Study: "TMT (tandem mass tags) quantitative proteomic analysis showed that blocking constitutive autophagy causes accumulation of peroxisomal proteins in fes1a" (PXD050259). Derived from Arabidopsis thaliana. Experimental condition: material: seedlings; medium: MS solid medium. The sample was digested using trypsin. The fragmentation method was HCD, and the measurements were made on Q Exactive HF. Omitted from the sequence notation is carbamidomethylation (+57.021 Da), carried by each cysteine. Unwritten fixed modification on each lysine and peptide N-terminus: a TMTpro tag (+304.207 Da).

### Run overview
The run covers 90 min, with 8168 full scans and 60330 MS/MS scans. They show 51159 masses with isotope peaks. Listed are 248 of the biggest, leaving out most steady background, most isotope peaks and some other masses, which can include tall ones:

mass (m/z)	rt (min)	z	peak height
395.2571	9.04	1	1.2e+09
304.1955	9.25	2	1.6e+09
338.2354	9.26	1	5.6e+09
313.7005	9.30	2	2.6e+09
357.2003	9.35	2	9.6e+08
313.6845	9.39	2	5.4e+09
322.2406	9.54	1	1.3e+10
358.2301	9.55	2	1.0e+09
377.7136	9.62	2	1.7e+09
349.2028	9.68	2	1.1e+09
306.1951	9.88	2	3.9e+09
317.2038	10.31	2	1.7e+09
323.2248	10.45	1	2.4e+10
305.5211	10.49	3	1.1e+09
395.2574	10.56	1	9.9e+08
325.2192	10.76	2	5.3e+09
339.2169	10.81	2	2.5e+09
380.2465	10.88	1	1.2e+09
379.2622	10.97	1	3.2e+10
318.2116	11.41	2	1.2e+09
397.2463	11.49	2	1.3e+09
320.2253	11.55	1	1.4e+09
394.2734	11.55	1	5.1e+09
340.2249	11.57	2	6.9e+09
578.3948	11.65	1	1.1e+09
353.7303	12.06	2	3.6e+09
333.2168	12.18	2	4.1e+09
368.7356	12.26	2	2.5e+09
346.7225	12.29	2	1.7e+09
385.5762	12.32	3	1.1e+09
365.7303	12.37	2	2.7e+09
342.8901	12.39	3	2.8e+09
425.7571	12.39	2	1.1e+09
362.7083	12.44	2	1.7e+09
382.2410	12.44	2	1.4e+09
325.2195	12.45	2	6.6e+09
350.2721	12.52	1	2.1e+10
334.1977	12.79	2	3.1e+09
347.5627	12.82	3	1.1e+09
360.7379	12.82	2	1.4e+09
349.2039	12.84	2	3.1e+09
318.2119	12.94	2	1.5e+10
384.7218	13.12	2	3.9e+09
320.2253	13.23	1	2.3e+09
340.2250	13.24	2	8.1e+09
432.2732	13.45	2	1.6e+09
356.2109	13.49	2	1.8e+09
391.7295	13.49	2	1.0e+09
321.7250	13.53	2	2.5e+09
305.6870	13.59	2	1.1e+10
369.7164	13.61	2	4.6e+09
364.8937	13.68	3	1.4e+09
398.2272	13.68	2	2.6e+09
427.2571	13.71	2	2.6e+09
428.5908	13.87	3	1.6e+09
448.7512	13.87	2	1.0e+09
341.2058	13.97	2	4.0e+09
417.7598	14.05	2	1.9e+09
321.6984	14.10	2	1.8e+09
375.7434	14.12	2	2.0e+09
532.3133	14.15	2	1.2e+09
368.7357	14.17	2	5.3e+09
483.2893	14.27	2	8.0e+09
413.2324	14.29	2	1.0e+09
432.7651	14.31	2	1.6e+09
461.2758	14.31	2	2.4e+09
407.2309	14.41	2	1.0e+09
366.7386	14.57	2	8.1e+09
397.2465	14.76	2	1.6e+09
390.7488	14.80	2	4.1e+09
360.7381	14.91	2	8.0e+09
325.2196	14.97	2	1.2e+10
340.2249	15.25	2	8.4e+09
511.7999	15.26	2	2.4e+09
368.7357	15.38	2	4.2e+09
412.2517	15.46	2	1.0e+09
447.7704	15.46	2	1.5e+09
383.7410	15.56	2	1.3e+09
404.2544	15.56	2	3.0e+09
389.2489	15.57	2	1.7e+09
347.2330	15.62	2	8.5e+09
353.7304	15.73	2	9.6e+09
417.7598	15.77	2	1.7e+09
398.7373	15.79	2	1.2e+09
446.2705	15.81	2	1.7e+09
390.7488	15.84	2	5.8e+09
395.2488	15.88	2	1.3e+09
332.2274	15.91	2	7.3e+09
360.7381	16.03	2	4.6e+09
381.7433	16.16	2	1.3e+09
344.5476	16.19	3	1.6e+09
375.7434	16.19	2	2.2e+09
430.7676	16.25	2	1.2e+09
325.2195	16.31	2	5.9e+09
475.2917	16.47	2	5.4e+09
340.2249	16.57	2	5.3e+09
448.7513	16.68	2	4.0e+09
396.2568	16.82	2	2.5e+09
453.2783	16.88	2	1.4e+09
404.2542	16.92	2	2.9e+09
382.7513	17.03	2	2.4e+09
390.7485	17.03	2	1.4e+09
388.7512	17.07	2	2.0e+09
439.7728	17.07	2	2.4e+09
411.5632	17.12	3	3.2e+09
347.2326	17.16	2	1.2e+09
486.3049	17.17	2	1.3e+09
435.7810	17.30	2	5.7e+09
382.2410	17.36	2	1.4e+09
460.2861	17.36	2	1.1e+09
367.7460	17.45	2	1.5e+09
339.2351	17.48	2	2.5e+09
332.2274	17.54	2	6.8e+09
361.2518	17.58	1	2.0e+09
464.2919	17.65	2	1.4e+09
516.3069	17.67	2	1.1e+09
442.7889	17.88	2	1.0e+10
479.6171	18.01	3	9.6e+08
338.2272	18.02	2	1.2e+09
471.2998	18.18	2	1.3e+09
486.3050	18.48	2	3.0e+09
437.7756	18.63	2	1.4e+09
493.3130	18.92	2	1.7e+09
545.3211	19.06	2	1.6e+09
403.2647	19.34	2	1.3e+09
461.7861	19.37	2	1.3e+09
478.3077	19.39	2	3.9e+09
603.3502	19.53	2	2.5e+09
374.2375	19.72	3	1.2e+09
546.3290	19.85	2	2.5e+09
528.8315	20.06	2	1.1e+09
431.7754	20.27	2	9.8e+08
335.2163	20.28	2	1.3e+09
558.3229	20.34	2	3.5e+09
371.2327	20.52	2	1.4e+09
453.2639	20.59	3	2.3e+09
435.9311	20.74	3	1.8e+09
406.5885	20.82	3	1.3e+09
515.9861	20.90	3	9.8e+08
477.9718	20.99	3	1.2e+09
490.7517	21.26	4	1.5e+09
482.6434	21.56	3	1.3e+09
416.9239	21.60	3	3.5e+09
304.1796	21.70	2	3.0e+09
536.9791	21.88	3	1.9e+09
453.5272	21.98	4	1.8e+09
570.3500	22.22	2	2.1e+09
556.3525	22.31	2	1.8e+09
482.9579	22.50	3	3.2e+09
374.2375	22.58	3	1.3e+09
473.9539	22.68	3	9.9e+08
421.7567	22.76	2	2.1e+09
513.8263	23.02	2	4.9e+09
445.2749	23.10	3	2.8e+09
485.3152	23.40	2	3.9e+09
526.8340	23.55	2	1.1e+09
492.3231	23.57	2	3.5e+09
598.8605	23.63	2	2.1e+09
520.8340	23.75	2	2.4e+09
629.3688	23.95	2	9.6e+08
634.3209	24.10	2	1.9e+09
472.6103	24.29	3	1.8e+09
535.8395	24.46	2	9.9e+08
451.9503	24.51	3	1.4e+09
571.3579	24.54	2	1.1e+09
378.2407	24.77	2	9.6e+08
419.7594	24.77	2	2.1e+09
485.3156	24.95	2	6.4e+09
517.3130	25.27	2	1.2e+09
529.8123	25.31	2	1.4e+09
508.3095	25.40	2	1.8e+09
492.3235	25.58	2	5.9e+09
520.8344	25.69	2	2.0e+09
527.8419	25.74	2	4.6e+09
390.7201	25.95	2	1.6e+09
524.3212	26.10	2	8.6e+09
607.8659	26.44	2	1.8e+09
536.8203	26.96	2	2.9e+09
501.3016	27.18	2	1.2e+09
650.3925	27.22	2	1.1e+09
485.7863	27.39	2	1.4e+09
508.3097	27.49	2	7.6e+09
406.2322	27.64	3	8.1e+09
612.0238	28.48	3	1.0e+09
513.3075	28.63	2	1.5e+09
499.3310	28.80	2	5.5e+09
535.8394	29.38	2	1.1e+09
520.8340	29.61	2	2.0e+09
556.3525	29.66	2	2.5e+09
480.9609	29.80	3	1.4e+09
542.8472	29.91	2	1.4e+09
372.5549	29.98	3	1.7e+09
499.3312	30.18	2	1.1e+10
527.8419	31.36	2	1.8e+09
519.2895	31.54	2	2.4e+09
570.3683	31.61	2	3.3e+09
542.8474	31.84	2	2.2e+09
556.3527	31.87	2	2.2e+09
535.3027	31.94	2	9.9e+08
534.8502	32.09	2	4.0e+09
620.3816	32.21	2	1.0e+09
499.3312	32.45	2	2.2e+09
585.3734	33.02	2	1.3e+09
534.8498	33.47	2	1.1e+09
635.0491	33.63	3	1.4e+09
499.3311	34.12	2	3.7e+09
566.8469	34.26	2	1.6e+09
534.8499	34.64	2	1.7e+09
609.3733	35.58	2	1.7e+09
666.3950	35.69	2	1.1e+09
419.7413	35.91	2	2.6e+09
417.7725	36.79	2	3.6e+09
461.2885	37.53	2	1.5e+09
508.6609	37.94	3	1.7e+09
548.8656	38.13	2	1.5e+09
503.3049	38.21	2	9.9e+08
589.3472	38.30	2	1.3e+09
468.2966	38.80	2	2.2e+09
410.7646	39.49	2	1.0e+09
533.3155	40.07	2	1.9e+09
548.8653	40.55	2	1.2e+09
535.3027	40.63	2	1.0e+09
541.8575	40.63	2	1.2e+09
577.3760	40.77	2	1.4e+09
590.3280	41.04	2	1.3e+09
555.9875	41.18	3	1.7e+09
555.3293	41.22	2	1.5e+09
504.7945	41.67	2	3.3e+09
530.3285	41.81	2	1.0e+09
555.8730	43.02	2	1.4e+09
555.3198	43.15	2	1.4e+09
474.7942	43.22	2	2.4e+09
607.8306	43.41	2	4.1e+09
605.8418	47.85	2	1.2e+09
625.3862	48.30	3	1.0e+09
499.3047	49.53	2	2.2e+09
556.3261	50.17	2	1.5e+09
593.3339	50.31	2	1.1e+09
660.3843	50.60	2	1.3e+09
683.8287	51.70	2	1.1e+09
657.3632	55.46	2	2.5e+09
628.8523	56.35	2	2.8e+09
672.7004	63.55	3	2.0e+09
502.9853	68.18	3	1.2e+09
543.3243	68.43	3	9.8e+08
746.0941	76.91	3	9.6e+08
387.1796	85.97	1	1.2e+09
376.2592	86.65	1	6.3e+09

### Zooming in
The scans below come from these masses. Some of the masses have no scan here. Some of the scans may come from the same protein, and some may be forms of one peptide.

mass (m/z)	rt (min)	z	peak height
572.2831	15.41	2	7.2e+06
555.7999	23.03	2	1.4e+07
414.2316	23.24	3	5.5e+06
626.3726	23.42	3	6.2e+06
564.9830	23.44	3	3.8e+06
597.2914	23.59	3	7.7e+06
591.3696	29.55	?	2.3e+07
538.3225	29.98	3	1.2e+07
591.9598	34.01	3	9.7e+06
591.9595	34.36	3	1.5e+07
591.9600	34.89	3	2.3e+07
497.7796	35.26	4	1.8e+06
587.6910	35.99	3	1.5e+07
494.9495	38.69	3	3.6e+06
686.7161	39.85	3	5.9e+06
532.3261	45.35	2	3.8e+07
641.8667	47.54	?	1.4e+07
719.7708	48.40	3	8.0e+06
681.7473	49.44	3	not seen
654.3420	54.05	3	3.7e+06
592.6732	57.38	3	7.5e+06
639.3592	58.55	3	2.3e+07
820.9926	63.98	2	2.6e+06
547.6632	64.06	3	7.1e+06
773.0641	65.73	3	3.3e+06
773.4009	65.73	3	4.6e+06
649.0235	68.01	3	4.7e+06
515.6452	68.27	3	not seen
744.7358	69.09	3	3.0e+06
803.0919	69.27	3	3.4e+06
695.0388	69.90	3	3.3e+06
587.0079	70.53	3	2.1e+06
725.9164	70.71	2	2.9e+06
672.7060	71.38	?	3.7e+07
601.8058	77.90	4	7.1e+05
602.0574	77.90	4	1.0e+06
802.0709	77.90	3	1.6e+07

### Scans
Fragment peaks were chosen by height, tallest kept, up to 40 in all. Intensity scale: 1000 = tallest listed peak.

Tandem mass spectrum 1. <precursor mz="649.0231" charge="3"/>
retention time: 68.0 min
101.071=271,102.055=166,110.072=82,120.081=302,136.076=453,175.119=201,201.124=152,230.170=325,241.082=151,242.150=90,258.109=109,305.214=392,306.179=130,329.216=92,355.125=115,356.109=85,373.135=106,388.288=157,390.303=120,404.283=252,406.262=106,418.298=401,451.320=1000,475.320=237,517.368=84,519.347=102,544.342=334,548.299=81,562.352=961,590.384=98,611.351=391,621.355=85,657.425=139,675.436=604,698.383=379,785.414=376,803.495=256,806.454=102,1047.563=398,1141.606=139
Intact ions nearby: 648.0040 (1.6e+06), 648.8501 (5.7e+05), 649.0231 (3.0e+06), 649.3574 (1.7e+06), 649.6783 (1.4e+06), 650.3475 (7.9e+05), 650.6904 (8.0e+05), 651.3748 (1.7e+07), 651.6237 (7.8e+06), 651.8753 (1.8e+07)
Annotation:
451.320 → y1
562.352 → b3
675.436 → b4
418.298 → b1
1047.563 → b7
305.214 → cleaved tag
611.351 → y2
698.383 → y3
785.414 → y4
544.342 → b3-H2O
101.071 → Imm-Q
803.495 → b5
475.320 → b2
102.055 → Imm-E
201.124 → int(SL)
657.425 → b4-H2O
306.179 → y2 2+
390.303 → a1
355.125 → int(QED-H2O)
258.109 → int(QE)
373.135 → int(QED)
242.150 → int(LQ)
Sequence: IGSLQEDLSSCK - 99%

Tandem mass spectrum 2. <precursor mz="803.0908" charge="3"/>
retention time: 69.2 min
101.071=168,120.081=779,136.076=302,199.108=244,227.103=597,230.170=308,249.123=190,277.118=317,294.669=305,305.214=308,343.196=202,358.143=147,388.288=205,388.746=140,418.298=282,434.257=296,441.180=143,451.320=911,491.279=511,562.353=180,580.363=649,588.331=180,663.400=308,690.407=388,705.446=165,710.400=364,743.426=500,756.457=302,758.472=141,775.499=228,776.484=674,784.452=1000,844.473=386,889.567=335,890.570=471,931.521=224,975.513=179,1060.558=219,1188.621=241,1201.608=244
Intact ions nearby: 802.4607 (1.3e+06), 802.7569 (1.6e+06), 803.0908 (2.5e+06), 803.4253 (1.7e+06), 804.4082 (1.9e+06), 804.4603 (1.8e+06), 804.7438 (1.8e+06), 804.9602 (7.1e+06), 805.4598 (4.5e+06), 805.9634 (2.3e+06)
Annotation:
451.320 → y1
776.484 → b5
710.400 → y4
305.214 → cleaved tag
136.076 → Imm-Y
418.298 → b1
705.446 → b4
758.472 → b5-H2O
Sequence: LSSLADN[Deamidated]GSVGEYVGSDK - 65%; alternatively LSSLADNGSVGEYVGSDK isolated at M+1 - 15%
The 1 Da shift has two readings: isotope or deamidation.

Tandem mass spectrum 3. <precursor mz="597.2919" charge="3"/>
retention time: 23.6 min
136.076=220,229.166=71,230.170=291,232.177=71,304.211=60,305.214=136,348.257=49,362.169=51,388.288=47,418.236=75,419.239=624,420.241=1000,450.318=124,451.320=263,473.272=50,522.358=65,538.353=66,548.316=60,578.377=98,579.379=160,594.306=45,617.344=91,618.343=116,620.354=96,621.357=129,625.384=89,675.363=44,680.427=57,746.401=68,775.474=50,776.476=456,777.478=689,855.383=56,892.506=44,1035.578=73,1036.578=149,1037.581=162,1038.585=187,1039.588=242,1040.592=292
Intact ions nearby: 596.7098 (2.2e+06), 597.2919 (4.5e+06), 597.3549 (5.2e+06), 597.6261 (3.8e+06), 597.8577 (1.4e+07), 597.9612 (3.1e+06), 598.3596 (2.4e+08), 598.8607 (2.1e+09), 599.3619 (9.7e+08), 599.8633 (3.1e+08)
Annotation:
420.241 → b1
451.320 → y1
136.076 → Imm-Y
305.214 → cleaved tag
625.384 → y3
538.353 → y2
855.383 → b6
594.306 → b3
Sequence: DSSM[Oxidation]GGYM[Oxidation]SSK - 99%

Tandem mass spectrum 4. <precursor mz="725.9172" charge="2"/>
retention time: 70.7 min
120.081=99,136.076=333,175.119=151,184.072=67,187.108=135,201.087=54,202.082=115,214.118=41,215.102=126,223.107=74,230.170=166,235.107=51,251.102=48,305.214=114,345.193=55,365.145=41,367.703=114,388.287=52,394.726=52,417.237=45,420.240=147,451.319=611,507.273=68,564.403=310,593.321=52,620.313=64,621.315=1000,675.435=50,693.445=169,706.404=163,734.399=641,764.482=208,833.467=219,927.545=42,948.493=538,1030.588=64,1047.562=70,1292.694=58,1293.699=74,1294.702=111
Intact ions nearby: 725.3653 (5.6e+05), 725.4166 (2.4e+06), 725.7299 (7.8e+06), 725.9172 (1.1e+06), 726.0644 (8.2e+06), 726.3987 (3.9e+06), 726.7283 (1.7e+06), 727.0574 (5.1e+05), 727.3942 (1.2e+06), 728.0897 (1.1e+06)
Annotation:
621.315 → b3
734.399 → b4
706.404 → a4
175.119 → y1
420.240 → b1
305.214 → cleaved tag
507.273 → b2
593.321 → a3
Sequence: DSNLIVVGSSR - 40%

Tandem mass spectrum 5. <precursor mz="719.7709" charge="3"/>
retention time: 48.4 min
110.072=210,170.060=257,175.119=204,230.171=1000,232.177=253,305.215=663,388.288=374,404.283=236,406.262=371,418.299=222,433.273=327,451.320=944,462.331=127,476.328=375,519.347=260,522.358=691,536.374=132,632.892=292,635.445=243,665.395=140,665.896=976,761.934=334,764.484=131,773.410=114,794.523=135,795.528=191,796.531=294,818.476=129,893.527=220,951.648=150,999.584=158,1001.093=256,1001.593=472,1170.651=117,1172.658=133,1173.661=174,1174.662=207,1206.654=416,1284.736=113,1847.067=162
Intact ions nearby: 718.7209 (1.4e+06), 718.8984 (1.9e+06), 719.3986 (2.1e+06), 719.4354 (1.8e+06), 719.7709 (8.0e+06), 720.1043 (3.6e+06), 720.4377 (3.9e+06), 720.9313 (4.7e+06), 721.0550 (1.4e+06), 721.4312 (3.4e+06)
Annotation:
451.320 → y1
522.358 → y2
305.215 → cleaved tag
1206.654 → y8
476.328 → b3 2+
406.262 → b1
761.934 → b8 2+
632.892 → b6 2+
519.347 → b2
635.445 → y3
893.527 → y5
951.648 → b3
764.484 → y4
818.476 → b9 2+
Sequence: TLKPTDEEIAK - 99%

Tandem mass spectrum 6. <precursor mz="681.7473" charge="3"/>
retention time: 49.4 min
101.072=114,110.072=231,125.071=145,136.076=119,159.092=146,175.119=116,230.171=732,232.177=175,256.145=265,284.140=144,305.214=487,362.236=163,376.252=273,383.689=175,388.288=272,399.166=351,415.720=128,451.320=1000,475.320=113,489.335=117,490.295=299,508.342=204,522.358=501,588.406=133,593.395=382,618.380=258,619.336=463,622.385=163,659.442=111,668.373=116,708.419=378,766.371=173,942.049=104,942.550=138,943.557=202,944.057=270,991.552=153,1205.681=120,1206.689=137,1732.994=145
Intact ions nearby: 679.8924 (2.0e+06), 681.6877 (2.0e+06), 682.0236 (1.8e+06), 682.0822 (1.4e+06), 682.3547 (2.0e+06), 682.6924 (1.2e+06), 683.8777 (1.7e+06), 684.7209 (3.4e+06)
Annotation:
451.320 → y1
305.214 → cleaved tag
376.252 → b1
618.380 → b3
622.385 → y3
489.335 → b2
Sequence: ALELKEEGNK - 98%
Probable second peptide in the scan: GQEM[Oxidation]QASPWDAAK, charge 3, m/z 681.69; its peaks: b2 490.295, y2 522.358, y3 593.395, b3 619.336, y4 708.419, b4 766.371, y6 991.552

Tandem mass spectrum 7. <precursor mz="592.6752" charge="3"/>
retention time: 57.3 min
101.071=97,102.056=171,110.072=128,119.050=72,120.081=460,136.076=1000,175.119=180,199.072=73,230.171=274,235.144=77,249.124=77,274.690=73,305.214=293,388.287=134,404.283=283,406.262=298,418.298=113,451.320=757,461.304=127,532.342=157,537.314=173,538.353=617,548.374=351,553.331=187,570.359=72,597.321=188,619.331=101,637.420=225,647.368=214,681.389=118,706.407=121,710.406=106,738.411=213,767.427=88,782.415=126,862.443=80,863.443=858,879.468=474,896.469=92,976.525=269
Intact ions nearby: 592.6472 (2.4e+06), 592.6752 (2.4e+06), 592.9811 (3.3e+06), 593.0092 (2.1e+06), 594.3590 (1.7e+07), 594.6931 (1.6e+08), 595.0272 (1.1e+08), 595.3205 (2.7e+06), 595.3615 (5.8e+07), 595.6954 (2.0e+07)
Annotation:
136.076 → Imm-Y
863.443 → b6
451.320 → y1
538.353 → y2
305.214 → cleaved tag
404.283 → b1
976.525 → b7
637.420 → y3
647.368 → b4
532.342 → b3
461.304 → b2
Sequence: VGADTDLYVSK - 99%

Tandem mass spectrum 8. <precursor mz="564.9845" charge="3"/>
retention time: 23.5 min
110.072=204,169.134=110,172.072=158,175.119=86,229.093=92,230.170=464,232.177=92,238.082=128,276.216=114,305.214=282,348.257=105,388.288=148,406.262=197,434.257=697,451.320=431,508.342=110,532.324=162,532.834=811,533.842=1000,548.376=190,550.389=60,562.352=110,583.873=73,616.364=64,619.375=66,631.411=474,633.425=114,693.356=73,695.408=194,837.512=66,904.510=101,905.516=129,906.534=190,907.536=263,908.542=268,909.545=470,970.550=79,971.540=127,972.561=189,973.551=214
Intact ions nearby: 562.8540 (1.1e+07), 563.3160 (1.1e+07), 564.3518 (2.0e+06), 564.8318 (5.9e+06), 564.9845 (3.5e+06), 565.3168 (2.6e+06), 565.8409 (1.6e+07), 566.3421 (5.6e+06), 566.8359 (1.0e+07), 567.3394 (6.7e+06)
Annotation:
434.257 → b1
451.320 → y1
305.214 → cleaved tag
110.072 → Imm-H
406.262 → a1
508.342 → y2
693.356 → b3
619.375 → y3-NH3
Sequence: EQMVQHQGK - 98%

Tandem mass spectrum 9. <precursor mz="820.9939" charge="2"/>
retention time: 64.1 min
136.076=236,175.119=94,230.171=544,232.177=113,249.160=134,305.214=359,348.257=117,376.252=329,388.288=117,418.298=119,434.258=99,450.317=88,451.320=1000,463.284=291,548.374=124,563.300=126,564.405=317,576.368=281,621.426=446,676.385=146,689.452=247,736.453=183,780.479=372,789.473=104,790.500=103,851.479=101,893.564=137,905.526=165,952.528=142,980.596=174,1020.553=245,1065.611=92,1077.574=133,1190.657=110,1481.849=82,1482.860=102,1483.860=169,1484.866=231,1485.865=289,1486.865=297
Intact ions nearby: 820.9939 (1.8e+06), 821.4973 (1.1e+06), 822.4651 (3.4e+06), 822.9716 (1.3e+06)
Annotation:
451.320 → y1
621.426 → y3
305.214 → cleaved tag
376.252 → b1
564.405 → y2
463.284 → b2
576.368 → b3
689.452 → b4
1020.553 → b7
736.453 → y4
905.526 → b6
952.528 → y6
1077.574 → b8
548.374 → a3
348.257 → a1
1190.657 → b9
790.500 → b5
851.479 → y5
1065.611 → y7
Sequence: ASLLTDDGIK - 99%

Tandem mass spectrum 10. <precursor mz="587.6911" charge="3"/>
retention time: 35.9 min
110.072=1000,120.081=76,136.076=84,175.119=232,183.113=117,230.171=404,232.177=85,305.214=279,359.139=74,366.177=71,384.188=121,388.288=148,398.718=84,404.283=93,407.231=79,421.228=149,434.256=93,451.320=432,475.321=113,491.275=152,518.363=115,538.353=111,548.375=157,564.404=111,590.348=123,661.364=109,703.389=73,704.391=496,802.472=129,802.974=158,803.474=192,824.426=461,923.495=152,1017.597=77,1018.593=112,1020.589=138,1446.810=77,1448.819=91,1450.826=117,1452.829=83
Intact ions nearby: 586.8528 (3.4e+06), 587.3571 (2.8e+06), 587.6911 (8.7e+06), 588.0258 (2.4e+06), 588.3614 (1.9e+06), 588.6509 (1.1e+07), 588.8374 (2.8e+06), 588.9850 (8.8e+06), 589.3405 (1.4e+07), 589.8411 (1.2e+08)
Annotation:
451.320 → y1
305.214 → cleaved tag
538.353 → y2
434.256 → b1
Sequence: EKDELSK - 90%

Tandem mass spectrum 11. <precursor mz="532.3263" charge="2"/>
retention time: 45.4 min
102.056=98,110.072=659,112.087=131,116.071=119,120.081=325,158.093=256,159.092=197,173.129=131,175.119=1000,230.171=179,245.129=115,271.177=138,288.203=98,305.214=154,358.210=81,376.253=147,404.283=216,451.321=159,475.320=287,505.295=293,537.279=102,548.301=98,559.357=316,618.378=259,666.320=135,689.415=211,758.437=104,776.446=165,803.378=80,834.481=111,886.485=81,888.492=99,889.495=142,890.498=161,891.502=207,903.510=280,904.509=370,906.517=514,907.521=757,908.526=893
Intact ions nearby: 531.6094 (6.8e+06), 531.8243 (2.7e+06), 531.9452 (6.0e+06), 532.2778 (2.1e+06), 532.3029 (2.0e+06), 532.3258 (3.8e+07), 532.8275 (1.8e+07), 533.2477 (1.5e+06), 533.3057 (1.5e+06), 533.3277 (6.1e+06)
Annotation:
175.119 → y1
559.357 → y5
505.295 → b2
618.378 → b3
158.093 → y1-NH3
689.415 → b4
776.446 → b5
305.214 → cleaved tag
376.253 → b1
271.177 → y2-NH3
112.087 → Imm-R-NH3
758.437 → b5-H2O
288.203 → y2
102.056 → Imm-E
358.210 → y3-NH3
Sequence: AEIASLR - 95%

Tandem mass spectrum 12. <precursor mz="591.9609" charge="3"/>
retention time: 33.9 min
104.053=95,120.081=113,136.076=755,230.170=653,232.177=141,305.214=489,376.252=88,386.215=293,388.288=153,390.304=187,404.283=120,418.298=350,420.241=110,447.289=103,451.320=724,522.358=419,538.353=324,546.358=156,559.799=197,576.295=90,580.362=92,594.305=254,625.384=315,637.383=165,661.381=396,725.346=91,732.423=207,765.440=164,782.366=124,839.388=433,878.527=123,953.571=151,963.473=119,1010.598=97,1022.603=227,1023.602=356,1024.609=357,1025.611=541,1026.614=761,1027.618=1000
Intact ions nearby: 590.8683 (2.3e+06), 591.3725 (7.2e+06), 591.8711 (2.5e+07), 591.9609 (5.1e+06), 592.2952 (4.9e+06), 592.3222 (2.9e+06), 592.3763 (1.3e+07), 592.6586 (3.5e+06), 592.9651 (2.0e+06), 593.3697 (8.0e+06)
Compared with scan 3, this peptide measures about 15.99 Da lighter. Shared peaks include that scan's b1, b3, y1, y2 and y3. Moved by the same mass: that scan's b6 to 839.388.
Annotation:
136.076 → Imm-Y
451.320 → y1
305.214 → cleaved tag
839.388 → b6
538.353 → y2
625.384 → y3
594.305 → b3
782.366 → b5
420.241 → b1
104.053 → Imm-M
725.346 → b4
576.295 → b3-H2O
Sequence: DSSMGGYM[Oxidation]SSK - 99%

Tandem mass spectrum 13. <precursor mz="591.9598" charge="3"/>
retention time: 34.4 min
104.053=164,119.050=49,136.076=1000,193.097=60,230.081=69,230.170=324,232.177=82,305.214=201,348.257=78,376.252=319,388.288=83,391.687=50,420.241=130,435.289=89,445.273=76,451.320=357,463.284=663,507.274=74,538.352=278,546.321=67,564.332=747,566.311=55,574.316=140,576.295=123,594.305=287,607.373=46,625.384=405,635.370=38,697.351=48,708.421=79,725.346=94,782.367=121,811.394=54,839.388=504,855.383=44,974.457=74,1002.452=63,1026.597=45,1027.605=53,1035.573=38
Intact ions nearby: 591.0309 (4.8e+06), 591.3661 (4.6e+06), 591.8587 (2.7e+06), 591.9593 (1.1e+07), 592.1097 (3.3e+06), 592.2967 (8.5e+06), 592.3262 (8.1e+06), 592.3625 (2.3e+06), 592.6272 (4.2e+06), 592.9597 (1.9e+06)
Same precursor as scan 12. The peaks in common include that scan's b1, b3, b4, b5, b6, y1, y2 and y3.
Annotation:
136.076 → Imm-Y
839.388 → b6
625.384 → y3
451.320 → y1
594.305 → b3
538.352 → y2
305.214 → cleaved tag
104.053 → Imm-M
420.241 → b1
576.295 → b3-H2O
782.367 → b5
725.346 → b4
708.421 → y4-CH4SO
507.274 → b2
974.457 → a7
1002.452 → b7
566.311 → a3
811.394 → a6
697.351 → a4
607.373 → y3-H2O
Sequence: DSSMGGYM[Oxidation]SSK - 99%

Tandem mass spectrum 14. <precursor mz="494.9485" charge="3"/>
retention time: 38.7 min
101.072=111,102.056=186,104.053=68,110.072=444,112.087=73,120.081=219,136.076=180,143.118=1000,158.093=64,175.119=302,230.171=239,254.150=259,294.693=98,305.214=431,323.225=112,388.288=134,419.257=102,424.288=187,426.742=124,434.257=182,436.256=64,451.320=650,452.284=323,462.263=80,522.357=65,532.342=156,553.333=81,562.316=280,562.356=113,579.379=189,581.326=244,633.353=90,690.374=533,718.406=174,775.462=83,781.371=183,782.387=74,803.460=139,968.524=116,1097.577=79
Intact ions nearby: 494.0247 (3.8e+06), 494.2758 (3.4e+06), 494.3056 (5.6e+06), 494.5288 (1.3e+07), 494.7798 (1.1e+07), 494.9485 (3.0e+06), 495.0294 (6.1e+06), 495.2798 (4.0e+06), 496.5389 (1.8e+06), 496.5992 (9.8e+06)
Annotation:
451.320 → y1
110.072 → Imm-H
305.214 → cleaved tag
102.056 → Imm-E
781.371 → b4
294.693 → y2 2+
104.053 → Imm-M
436.256 → b1
Sequence: METDLHK isolated at M+1 - 85%; alternatively EQAGVGADK - 5%
Different peptides fit this precursor.

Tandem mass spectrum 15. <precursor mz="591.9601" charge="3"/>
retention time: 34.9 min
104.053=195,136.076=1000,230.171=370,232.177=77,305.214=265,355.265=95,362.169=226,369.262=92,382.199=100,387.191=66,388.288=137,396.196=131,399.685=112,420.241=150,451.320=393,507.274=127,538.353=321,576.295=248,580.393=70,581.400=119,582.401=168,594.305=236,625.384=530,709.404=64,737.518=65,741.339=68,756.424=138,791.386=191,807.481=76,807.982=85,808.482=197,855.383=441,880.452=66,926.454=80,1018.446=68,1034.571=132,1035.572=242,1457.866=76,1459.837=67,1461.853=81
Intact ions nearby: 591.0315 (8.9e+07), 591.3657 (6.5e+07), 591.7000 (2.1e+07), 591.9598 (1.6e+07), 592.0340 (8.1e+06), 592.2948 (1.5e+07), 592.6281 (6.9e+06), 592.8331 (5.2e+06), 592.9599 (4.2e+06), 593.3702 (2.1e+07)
Same precursor as scan 13. A modification may sit on another residue here, which would move the fragments between the two sites. Recurring here: scan 13's b1, b2, b3, y1, y2 and y3.
Annotation:
136.076 → Imm-Y
625.384 → y3
855.383 → b6
451.320 → y1
538.353 → y2
305.214 → cleaved tag
576.295 → b3-H2O
594.305 → b3
104.053 → Imm-M
791.386 → b6-CH4SO
420.241 → b1
756.424 → y4
507.274 → b2
741.339 → b4
1018.446 → b7
Sequence: DSSM[Oxidation]GGYMSSK - 99%

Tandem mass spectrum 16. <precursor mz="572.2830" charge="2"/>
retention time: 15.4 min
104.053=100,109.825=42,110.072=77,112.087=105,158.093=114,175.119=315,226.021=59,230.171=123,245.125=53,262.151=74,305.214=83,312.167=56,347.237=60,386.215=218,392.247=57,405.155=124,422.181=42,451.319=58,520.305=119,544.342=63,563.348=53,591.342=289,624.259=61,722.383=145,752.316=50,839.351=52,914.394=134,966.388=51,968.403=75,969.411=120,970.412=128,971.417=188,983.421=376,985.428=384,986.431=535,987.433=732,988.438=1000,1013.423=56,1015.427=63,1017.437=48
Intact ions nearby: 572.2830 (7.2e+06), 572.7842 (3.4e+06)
Annotation:
175.119 → y1
591.342 → b3
722.383 → b4
405.155 → y3-NH3
520.305 → b2
158.093 → y1-NH3
112.087 → Imm-R-NH3
104.053 → Imm-M
305.214 → cleaved tag
262.151 → y2
624.259 → y5
392.247 → b1
245.125 → y2-NH3
563.348 → a3
752.316 → y6
422.181 → y3
Sequence: SQAMCSR - 99%

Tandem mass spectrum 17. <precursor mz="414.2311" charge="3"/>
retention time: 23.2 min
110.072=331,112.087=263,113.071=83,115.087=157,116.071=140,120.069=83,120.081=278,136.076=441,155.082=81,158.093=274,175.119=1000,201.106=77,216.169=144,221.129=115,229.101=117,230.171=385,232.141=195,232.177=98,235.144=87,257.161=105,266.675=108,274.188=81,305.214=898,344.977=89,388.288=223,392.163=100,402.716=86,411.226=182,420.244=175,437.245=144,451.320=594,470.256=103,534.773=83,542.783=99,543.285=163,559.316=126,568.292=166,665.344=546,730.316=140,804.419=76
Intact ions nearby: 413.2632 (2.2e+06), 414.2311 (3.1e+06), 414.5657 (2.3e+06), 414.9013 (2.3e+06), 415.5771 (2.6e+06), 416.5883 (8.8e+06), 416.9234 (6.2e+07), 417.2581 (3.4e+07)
Annotation:
175.119 → y1
305.214 → cleaved tag
665.344 → y5
136.076 → Imm-Y
158.093 → y1-NH3
112.087 → Imm-R-NH3
411.226 → y6 2+
420.244 → b1
568.292 → y4
559.316 → b2-NH3
257.161 → y2-NH3
392.163 → int(PMY)
274.188 → y2
804.419 → y6-NH3
Sequence: DRPMYVR - 99%

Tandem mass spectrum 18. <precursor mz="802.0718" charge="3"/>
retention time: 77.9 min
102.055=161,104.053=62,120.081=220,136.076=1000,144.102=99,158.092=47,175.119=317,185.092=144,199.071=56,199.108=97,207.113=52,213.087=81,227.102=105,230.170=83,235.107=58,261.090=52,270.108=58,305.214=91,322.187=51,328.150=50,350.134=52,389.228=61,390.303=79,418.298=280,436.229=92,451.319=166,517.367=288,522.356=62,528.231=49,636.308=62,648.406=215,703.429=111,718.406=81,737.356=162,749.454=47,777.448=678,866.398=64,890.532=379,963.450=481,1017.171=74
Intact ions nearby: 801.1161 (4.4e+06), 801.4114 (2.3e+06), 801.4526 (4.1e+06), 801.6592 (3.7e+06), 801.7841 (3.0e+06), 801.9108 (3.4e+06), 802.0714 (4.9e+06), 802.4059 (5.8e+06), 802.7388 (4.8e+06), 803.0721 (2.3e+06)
Annotation:
136.076 → Imm-Y
777.448 → b4
963.450 → y8
890.532 → b5
175.119 → y1
517.367 → b2
418.298 → b1
120.081 → Imm-F
648.406 → b3
737.356 → y6
102.055 → Imm-E
227.102 → int(PE)
199.108 → int(TP)
436.229 → y3
305.214 → cleaved tag
390.303 → a1
866.398 → y7
104.053 → Imm-M
636.308 → y5
235.107 → int(YA)
261.090 → int(ME)
350.134 → int(YAD)
207.113 → int(YA-CO)
322.187 → y2
328.150 → int(TPE)
528.231 → int(PETAE)
158.092 → y1-NH3
749.454 → a4
Sequence: IVMELYADTTPETAENFR - 99%

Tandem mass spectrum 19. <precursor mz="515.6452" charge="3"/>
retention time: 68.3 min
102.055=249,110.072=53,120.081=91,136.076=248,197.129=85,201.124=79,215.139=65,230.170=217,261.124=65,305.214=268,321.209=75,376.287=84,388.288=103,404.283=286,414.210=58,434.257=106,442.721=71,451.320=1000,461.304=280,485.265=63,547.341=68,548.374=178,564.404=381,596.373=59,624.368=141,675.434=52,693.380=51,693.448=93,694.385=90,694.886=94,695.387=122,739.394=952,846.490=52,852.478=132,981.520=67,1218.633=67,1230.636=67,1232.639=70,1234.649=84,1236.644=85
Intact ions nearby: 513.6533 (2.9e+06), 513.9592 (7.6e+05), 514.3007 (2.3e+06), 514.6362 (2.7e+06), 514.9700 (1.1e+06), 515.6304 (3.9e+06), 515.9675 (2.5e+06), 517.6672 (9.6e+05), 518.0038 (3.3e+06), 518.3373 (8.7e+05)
Annotation:
451.320 → y1
739.394 → b4
564.404 → y2
404.283 → b1
461.304 → b2
305.214 → cleaved tag
102.055 → Imm-E
136.076 → Imm-Y
624.368 → b3
852.478 → b5
693.448 → y3
376.287 → a1
981.520 → b6
596.373 → a3
675.434 → y3-H2O
Sequence: VGYDLELK - 99%

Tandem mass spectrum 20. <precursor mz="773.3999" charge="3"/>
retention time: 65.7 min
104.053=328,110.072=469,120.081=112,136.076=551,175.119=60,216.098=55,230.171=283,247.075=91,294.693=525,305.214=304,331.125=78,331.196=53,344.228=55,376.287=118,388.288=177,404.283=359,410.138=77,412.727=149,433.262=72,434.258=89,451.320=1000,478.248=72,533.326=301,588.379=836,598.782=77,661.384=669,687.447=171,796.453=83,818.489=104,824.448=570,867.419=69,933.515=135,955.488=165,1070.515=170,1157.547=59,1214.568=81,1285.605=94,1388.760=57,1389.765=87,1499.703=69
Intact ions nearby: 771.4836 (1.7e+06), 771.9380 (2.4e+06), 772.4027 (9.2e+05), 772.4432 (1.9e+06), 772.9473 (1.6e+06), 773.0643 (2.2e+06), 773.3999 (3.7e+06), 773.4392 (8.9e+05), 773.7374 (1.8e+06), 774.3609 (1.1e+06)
Annotation:
451.320 → y1
588.379 → y2
661.384 → b3
824.448 → b4
136.076 → Imm-Y
294.693 → y2 2+
110.072 → Imm-H
404.283 → b1
104.053 → Imm-M
305.214 → cleaved tag
533.326 → b2
687.447 → y3
1070.515 → b6
955.488 → b5
933.515 → y5
376.287 → a1
818.489 → y4
1285.605 → b9
247.075 → int(MD)
796.453 → a4
1214.568 → b8
331.125 → int(DSGA)
410.138 → int(YMD)
1499.703 → b11
1157.547 → b7
344.228 → y3 2+
216.098 → int(SGA)
Sequence: VEQYMDSGAVDMVHK isolated at M+1 - 99%

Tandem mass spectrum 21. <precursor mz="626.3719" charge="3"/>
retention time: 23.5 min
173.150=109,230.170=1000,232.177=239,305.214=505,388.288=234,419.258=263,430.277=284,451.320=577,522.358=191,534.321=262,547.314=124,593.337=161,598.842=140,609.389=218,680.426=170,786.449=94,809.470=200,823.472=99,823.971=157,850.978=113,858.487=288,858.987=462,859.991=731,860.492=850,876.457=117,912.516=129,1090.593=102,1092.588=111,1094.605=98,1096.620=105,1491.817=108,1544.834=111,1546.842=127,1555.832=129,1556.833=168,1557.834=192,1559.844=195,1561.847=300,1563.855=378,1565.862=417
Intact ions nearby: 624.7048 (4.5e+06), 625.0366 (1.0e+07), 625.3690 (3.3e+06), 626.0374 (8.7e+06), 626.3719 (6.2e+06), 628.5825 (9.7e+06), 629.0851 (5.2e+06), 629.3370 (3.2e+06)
Annotation:
451.320 → y1
305.214 → cleaved tag
419.258 → b1
534.321 → b4 2+
609.389 → y3
809.470 → y5
522.358 → y2
680.426 → y4
598.842 → b5 2+
Sequence: NKTDEASAK isolated at M+1 - 99%

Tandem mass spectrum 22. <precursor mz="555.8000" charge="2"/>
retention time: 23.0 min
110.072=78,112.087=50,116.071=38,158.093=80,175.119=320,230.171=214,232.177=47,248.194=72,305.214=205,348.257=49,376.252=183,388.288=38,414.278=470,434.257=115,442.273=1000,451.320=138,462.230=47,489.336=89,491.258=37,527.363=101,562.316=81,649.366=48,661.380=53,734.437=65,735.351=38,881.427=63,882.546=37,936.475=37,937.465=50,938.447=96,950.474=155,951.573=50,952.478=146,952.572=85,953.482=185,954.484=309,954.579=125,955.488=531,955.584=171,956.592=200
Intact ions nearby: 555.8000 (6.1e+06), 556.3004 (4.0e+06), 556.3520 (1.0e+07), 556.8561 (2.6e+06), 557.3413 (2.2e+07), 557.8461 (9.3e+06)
Annotation:
175.119 → y1
305.214 → cleaved tag
376.252 → b1
489.336 → b2
158.093 → y1-NH3
112.087 → Imm-R-NH3
348.257 → a1
649.366 → b3
462.230 → y4
735.351 → y6
936.475 → b6
Sequence: ALCTGER - 95%

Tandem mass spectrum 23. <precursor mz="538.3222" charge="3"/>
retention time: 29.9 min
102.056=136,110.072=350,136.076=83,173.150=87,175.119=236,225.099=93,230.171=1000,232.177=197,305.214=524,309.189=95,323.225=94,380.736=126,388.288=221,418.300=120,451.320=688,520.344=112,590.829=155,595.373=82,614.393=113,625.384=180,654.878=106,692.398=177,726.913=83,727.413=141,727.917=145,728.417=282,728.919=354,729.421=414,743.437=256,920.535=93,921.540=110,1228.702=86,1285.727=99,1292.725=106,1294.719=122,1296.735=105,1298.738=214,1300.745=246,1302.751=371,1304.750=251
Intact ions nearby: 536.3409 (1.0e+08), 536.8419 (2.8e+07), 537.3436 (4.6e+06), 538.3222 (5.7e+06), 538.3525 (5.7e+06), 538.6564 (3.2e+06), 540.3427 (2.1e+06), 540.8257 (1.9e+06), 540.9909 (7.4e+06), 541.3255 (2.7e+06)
Annotation:
451.320 → y1
305.214 → cleaved tag
743.437 → b4-NH3
625.384 → y3
102.056 → Imm-E
380.736 → b4 2+
418.300 → b1
614.393 → b3-NH3
520.344 → y2-H2O
Sequence: LRGEVESSK - 99%

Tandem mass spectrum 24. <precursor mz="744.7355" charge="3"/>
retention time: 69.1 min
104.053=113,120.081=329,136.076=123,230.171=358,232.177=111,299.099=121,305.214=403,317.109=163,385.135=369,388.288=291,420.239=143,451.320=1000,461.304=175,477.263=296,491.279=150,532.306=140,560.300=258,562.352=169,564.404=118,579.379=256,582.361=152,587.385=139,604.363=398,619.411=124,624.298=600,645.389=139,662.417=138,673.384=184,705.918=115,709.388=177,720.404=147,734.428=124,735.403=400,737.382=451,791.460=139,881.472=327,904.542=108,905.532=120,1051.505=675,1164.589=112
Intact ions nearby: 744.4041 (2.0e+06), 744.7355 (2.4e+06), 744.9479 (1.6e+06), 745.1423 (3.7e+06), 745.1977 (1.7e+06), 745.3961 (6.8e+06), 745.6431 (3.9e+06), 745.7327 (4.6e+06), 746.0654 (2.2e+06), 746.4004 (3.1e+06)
Annotation: none
Sequence: unknown

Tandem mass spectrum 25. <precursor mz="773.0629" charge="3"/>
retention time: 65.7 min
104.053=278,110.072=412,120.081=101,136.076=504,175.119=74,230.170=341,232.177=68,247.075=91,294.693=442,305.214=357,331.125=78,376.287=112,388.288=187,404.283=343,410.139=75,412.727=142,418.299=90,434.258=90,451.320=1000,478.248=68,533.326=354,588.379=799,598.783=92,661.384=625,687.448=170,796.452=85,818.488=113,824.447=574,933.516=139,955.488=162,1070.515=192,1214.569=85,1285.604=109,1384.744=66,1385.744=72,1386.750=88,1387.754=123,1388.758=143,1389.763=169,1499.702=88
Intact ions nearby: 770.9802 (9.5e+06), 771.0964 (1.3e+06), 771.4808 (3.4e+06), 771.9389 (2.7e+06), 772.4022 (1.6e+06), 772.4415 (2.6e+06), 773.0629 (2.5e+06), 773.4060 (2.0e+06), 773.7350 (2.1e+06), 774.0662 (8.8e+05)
Annotation:
451.320 → y1
588.379 → y2
661.384 → b3
824.447 → b4
136.076 → Imm-Y
294.693 → y2 2+
110.072 → Imm-H
305.214 → cleaved tag
533.326 → b2
404.283 → b1
104.053 → Imm-M
1070.515 → b6
687.448 → y3
955.488 → b5
933.516 → y5
818.488 → y4
376.287 → a1
1285.604 → b9
247.075 → int(MD)
1499.702 → b11
1214.569 → b8
796.452 → a4
331.125 → int(DSGA)
410.139 → int(YMD)
Sequence: VEQYMDSGAVDMVHK - 99%

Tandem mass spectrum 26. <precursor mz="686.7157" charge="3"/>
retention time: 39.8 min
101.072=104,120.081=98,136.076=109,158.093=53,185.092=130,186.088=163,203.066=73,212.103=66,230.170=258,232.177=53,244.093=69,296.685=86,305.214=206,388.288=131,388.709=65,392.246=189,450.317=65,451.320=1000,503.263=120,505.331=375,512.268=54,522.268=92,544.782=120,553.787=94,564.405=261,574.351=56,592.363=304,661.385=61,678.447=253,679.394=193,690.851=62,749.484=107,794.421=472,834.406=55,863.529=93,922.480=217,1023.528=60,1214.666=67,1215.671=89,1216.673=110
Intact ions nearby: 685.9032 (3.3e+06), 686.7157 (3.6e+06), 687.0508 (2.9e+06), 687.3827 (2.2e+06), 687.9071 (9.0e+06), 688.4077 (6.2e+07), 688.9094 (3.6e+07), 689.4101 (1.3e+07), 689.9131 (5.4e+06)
Annotation:
451.320 → y1
794.421 → b5
505.331 → b2
592.363 → b3
564.405 → y2
678.447 → y3
922.480 → b6
305.214 → cleaved tag
679.394 → b4
392.246 → b1
186.088 → int(AN)
749.484 → y4
101.072 → Imm-Q
863.529 → y5
203.066 → int(SD)
244.093 → int(DQ)
661.385 → b4-H2O
1023.528 → b7
574.351 → b3-H2O
158.093 → int(AN-CO)
Sequence: SISSDQTTANANIK - 99%

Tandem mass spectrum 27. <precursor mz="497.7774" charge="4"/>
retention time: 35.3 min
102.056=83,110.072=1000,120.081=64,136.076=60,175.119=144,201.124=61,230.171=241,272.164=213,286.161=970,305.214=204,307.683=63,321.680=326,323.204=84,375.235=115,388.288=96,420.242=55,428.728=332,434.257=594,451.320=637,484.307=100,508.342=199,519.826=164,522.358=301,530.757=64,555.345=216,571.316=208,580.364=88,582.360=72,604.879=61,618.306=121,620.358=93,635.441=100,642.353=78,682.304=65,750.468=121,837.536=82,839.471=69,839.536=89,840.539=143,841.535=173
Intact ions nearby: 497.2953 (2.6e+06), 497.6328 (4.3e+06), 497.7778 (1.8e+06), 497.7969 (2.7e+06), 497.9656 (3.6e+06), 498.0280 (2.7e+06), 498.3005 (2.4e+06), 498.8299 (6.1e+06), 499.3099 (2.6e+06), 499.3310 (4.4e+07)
Annotation:
110.072 → Imm-H
451.320 → y1
305.214 → cleaved tag
508.342 → y2
618.306 → b3-CH4SO
323.204 → y3 2+
682.304 → b3
530.757 → b6 2+
420.242 → b1
Sequence: DM[Oxidation]DIHQIAVHGK - 75%

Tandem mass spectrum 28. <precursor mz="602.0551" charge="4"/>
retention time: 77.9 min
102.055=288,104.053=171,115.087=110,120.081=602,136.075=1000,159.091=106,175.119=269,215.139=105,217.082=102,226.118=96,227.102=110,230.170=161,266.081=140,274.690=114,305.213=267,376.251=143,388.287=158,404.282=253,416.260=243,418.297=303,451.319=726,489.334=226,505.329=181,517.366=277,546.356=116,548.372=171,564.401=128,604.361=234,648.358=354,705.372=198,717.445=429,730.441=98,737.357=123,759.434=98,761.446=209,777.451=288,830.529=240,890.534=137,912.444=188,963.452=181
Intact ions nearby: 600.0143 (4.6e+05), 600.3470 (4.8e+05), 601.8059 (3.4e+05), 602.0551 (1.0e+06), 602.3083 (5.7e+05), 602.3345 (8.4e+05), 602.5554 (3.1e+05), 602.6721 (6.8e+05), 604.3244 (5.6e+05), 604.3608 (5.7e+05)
Annotation:
136.075 → Imm-Y
120.081 → Imm-F
418.297 → b1
102.055 → Imm-E
777.451 → b4
517.366 → b2
175.119 → y1
305.213 → cleaved tag
963.452 → y8
104.053 → Imm-M
890.534 → b5
737.357 → y6
759.434 → b4-H2O
Sequence: IVMELYADTTPETAENFR isolated at M+1 - 85%

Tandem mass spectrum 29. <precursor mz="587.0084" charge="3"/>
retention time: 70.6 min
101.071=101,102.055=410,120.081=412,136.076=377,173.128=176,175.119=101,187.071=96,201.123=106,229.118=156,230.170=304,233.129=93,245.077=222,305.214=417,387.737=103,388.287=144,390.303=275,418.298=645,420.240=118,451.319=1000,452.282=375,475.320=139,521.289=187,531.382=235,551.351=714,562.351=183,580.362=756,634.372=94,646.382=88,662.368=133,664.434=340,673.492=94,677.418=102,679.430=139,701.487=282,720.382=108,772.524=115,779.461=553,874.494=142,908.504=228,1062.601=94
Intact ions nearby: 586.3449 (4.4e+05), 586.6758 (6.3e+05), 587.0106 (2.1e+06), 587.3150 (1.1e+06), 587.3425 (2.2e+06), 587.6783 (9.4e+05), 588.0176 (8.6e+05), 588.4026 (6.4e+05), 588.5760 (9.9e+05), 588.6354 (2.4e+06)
Annotation:
451.319 → y1
580.362 → y2
551.351 → b2
779.461 → b4
305.214 → cleaved tag
120.081 → Imm-F
102.055 → Imm-E
452.282 → b1
664.434 → b3
908.504 → b5
245.077 → int(DE)
562.351 → y2-H2O
173.128 → int(TV-CO)
229.118 → int(ID)
679.430 → y3
201.123 → int(TV)
Sequence: FVIDEATVEK - 99%

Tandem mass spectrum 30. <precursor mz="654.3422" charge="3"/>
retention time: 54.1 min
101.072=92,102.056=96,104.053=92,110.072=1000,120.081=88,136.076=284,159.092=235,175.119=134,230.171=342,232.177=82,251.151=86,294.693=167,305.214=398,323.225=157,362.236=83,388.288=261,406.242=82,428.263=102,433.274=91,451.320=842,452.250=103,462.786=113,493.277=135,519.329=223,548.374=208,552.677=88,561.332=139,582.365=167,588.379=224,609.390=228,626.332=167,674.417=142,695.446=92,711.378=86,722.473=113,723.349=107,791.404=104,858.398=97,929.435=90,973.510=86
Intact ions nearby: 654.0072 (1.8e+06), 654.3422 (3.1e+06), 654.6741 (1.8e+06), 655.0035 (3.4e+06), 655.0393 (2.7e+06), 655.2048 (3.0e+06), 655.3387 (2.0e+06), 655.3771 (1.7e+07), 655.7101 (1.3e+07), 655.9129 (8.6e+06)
Compared with scan 25, this peptide measures about 356.16 Da lighter. Recurring here: scan 25's y1, y2 and y2 2+. Shifted by that mass: scan 25's b8 to 858.398 (b5 here), b9 to 929.435 (b6 here).
Annotation:
110.072 → Imm-H
451.320 → y1
305.214 → cleaved tag
136.076 → Imm-Y
588.379 → y2
294.693 → y2 2+
858.398 → b5
104.053 → Imm-M
929.435 → b6
Sequence: YMDSGAVDMVHK - 90%

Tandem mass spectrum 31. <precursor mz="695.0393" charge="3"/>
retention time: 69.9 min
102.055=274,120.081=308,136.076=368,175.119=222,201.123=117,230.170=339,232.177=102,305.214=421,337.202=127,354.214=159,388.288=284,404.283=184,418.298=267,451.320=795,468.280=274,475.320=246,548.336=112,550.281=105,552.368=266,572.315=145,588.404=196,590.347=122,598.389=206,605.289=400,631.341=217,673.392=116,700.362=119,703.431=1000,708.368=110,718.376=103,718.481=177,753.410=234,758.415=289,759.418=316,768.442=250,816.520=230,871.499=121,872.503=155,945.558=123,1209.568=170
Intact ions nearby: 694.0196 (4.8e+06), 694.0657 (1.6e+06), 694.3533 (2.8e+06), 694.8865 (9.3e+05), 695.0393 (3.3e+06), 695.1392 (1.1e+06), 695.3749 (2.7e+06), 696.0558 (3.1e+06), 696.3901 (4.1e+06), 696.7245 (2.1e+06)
Annotation:
451.320 → y1
305.214 → cleaved tag
605.289 → b7 2+
136.076 → Imm-Y
120.081 → Imm-F
102.055 → Imm-E
598.389 → y2
1209.568 → b7
337.202 → b3 2+
673.392 → b3
Sequence: RPDEEYDYLFK - 90%
Probable second peptide in the scan: YYSM[Oxidation]DDLLSVSNPVR, charge 3, m/z 693.68; its peaks: y1 175.119, y5 572.315, b2 631.341, b3 718.376, y7 758.415, y8 871.499

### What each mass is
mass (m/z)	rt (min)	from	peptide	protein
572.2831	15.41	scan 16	SQAMCSR	NUA
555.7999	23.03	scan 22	ALCTGER	CYP19-1
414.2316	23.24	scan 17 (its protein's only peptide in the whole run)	DRPMYVR	hypothetical protein (A0A7G2E7V6) (rests on one peptide)
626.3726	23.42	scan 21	NKTDEASAK isolated at M+1	NUA
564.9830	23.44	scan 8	EQMVQHQGK	UFD1 like protein (O23395)
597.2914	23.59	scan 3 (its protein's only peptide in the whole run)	DSSM[Oxidation]GGYM[Oxidation]SSK	HSP90-3 (rests on one peptide)
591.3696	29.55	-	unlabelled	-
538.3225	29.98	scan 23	LRGEVESSK	NUA
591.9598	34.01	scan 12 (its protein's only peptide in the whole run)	DSSMGGYM[Oxidation]SSK	HSP90-3 (rests on one peptide)
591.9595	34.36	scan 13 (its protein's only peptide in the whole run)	DSSMGGYM[Oxidation]SSK	HSP90-3 (rests on one peptide)
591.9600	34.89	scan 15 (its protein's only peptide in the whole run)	DSSM[Oxidation]GGYMSSK	HSP90-3 (rests on one peptide)
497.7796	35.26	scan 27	DM[Oxidation]DIHQIAVHGK (uncertain)	UFD1 like protein (O23395), if the peptide is right
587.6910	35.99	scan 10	EKDELSK	NUA
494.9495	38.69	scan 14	METDLHK isolated at M+1	NUA
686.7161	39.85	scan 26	SISSDQTTANANIK	RABA2A
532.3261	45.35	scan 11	AEIASLR	NUA (or a close relative)
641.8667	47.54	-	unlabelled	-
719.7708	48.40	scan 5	TLKPTDEEIAK	DGAT2
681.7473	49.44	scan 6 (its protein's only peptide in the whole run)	ALELKEEGNK	PHOX4 (or a close relative) (rests on one peptide)
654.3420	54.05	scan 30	YMDSGAVDMVHK	At4g20830 (or a close relative)
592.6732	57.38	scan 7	VGADTDLYVSK	UFD1 like protein (O23395)
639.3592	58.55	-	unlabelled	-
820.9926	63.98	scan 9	ASLLTDDGIK	NUA
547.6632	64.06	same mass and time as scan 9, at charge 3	ASLLTDDGIK	NUA
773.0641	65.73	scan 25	VEQYMDSGAVDMVHK	At4g20830
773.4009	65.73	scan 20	VEQYMDSGAVDMVHK isolated at M+1	At4g20830
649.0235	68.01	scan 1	IGSLQEDLSSCK	NUA
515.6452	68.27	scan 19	VGYDLELK	DGAT2
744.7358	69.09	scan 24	unlabelled	-
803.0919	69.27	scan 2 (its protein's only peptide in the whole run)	LSSLADN[Deamidated]GSVGEYVGSDK (uncertain)	PHOX4, if the peptide is right (rests on one peptide)
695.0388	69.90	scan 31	RPDEEYDYLFK	RABA2A
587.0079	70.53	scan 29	FVIDEATVEK	UFD1 like protein (O23395)
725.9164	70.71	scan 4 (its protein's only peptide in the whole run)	DSNLIVVGSSR (only a guess)	ATG18F, if the peptide is right (rests on one peptide)
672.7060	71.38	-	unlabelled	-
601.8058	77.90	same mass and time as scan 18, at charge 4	IVMELYADTTPETAENFR	CYP19-1
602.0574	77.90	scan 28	IVMELYADTTPETAENFR isolated at M+1	CYP19-1
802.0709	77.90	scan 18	IVMELYADTTPETAENFR	CYP19-1

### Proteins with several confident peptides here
- Scans 1, 9, 10, 11, 14, 16, 21 and 23: 8 peptides of Nuclear-pore anchor (NUA, A4GSN8). These scans cover residues 176-182, 254-265, 609-617, 957-965, 1044-1050, 1256-1265, 1335-1341 and 1456-1462 of its 2093 residues. 1 of the peptides could also come from a close relative.
- Scans 5 and 19: 2 peptides of Diacylglycerol O-acyltransferase 2 (DGAT2, Q9ASU1). These scans cover residues 275-285 and 305-312 of its 314 residues.
- Scans 7, 8 and 29: 3 peptides of UFD1 like protein (dl3755w, O23395). These scans cover residues 503-512, 529-539 and 700-708 of its 778 residues. Scan 27 may belong here too.
- Scans 18, 22 and 28: 2 peptides of Peptidyl-prolyl cis-trans isomerase CYP19-1 (CYP19-1, Q38900). These scans cover residues 21-45 of its 173 residues.
- Scans 20, 25 and 30: 2 peptides of Berberine bridge enzyme-like 19 (At4g20830, Q9SVG4). These scans cover residues 266-280 of its 570 residues. 1 of the peptides could also come from a close relative.
- Scans 26 and 31: 2 peptides of Ras-related protein RABA2a (RABA2A, O04486). These scans cover residues 4-14 and 181-194 of its 217 residues.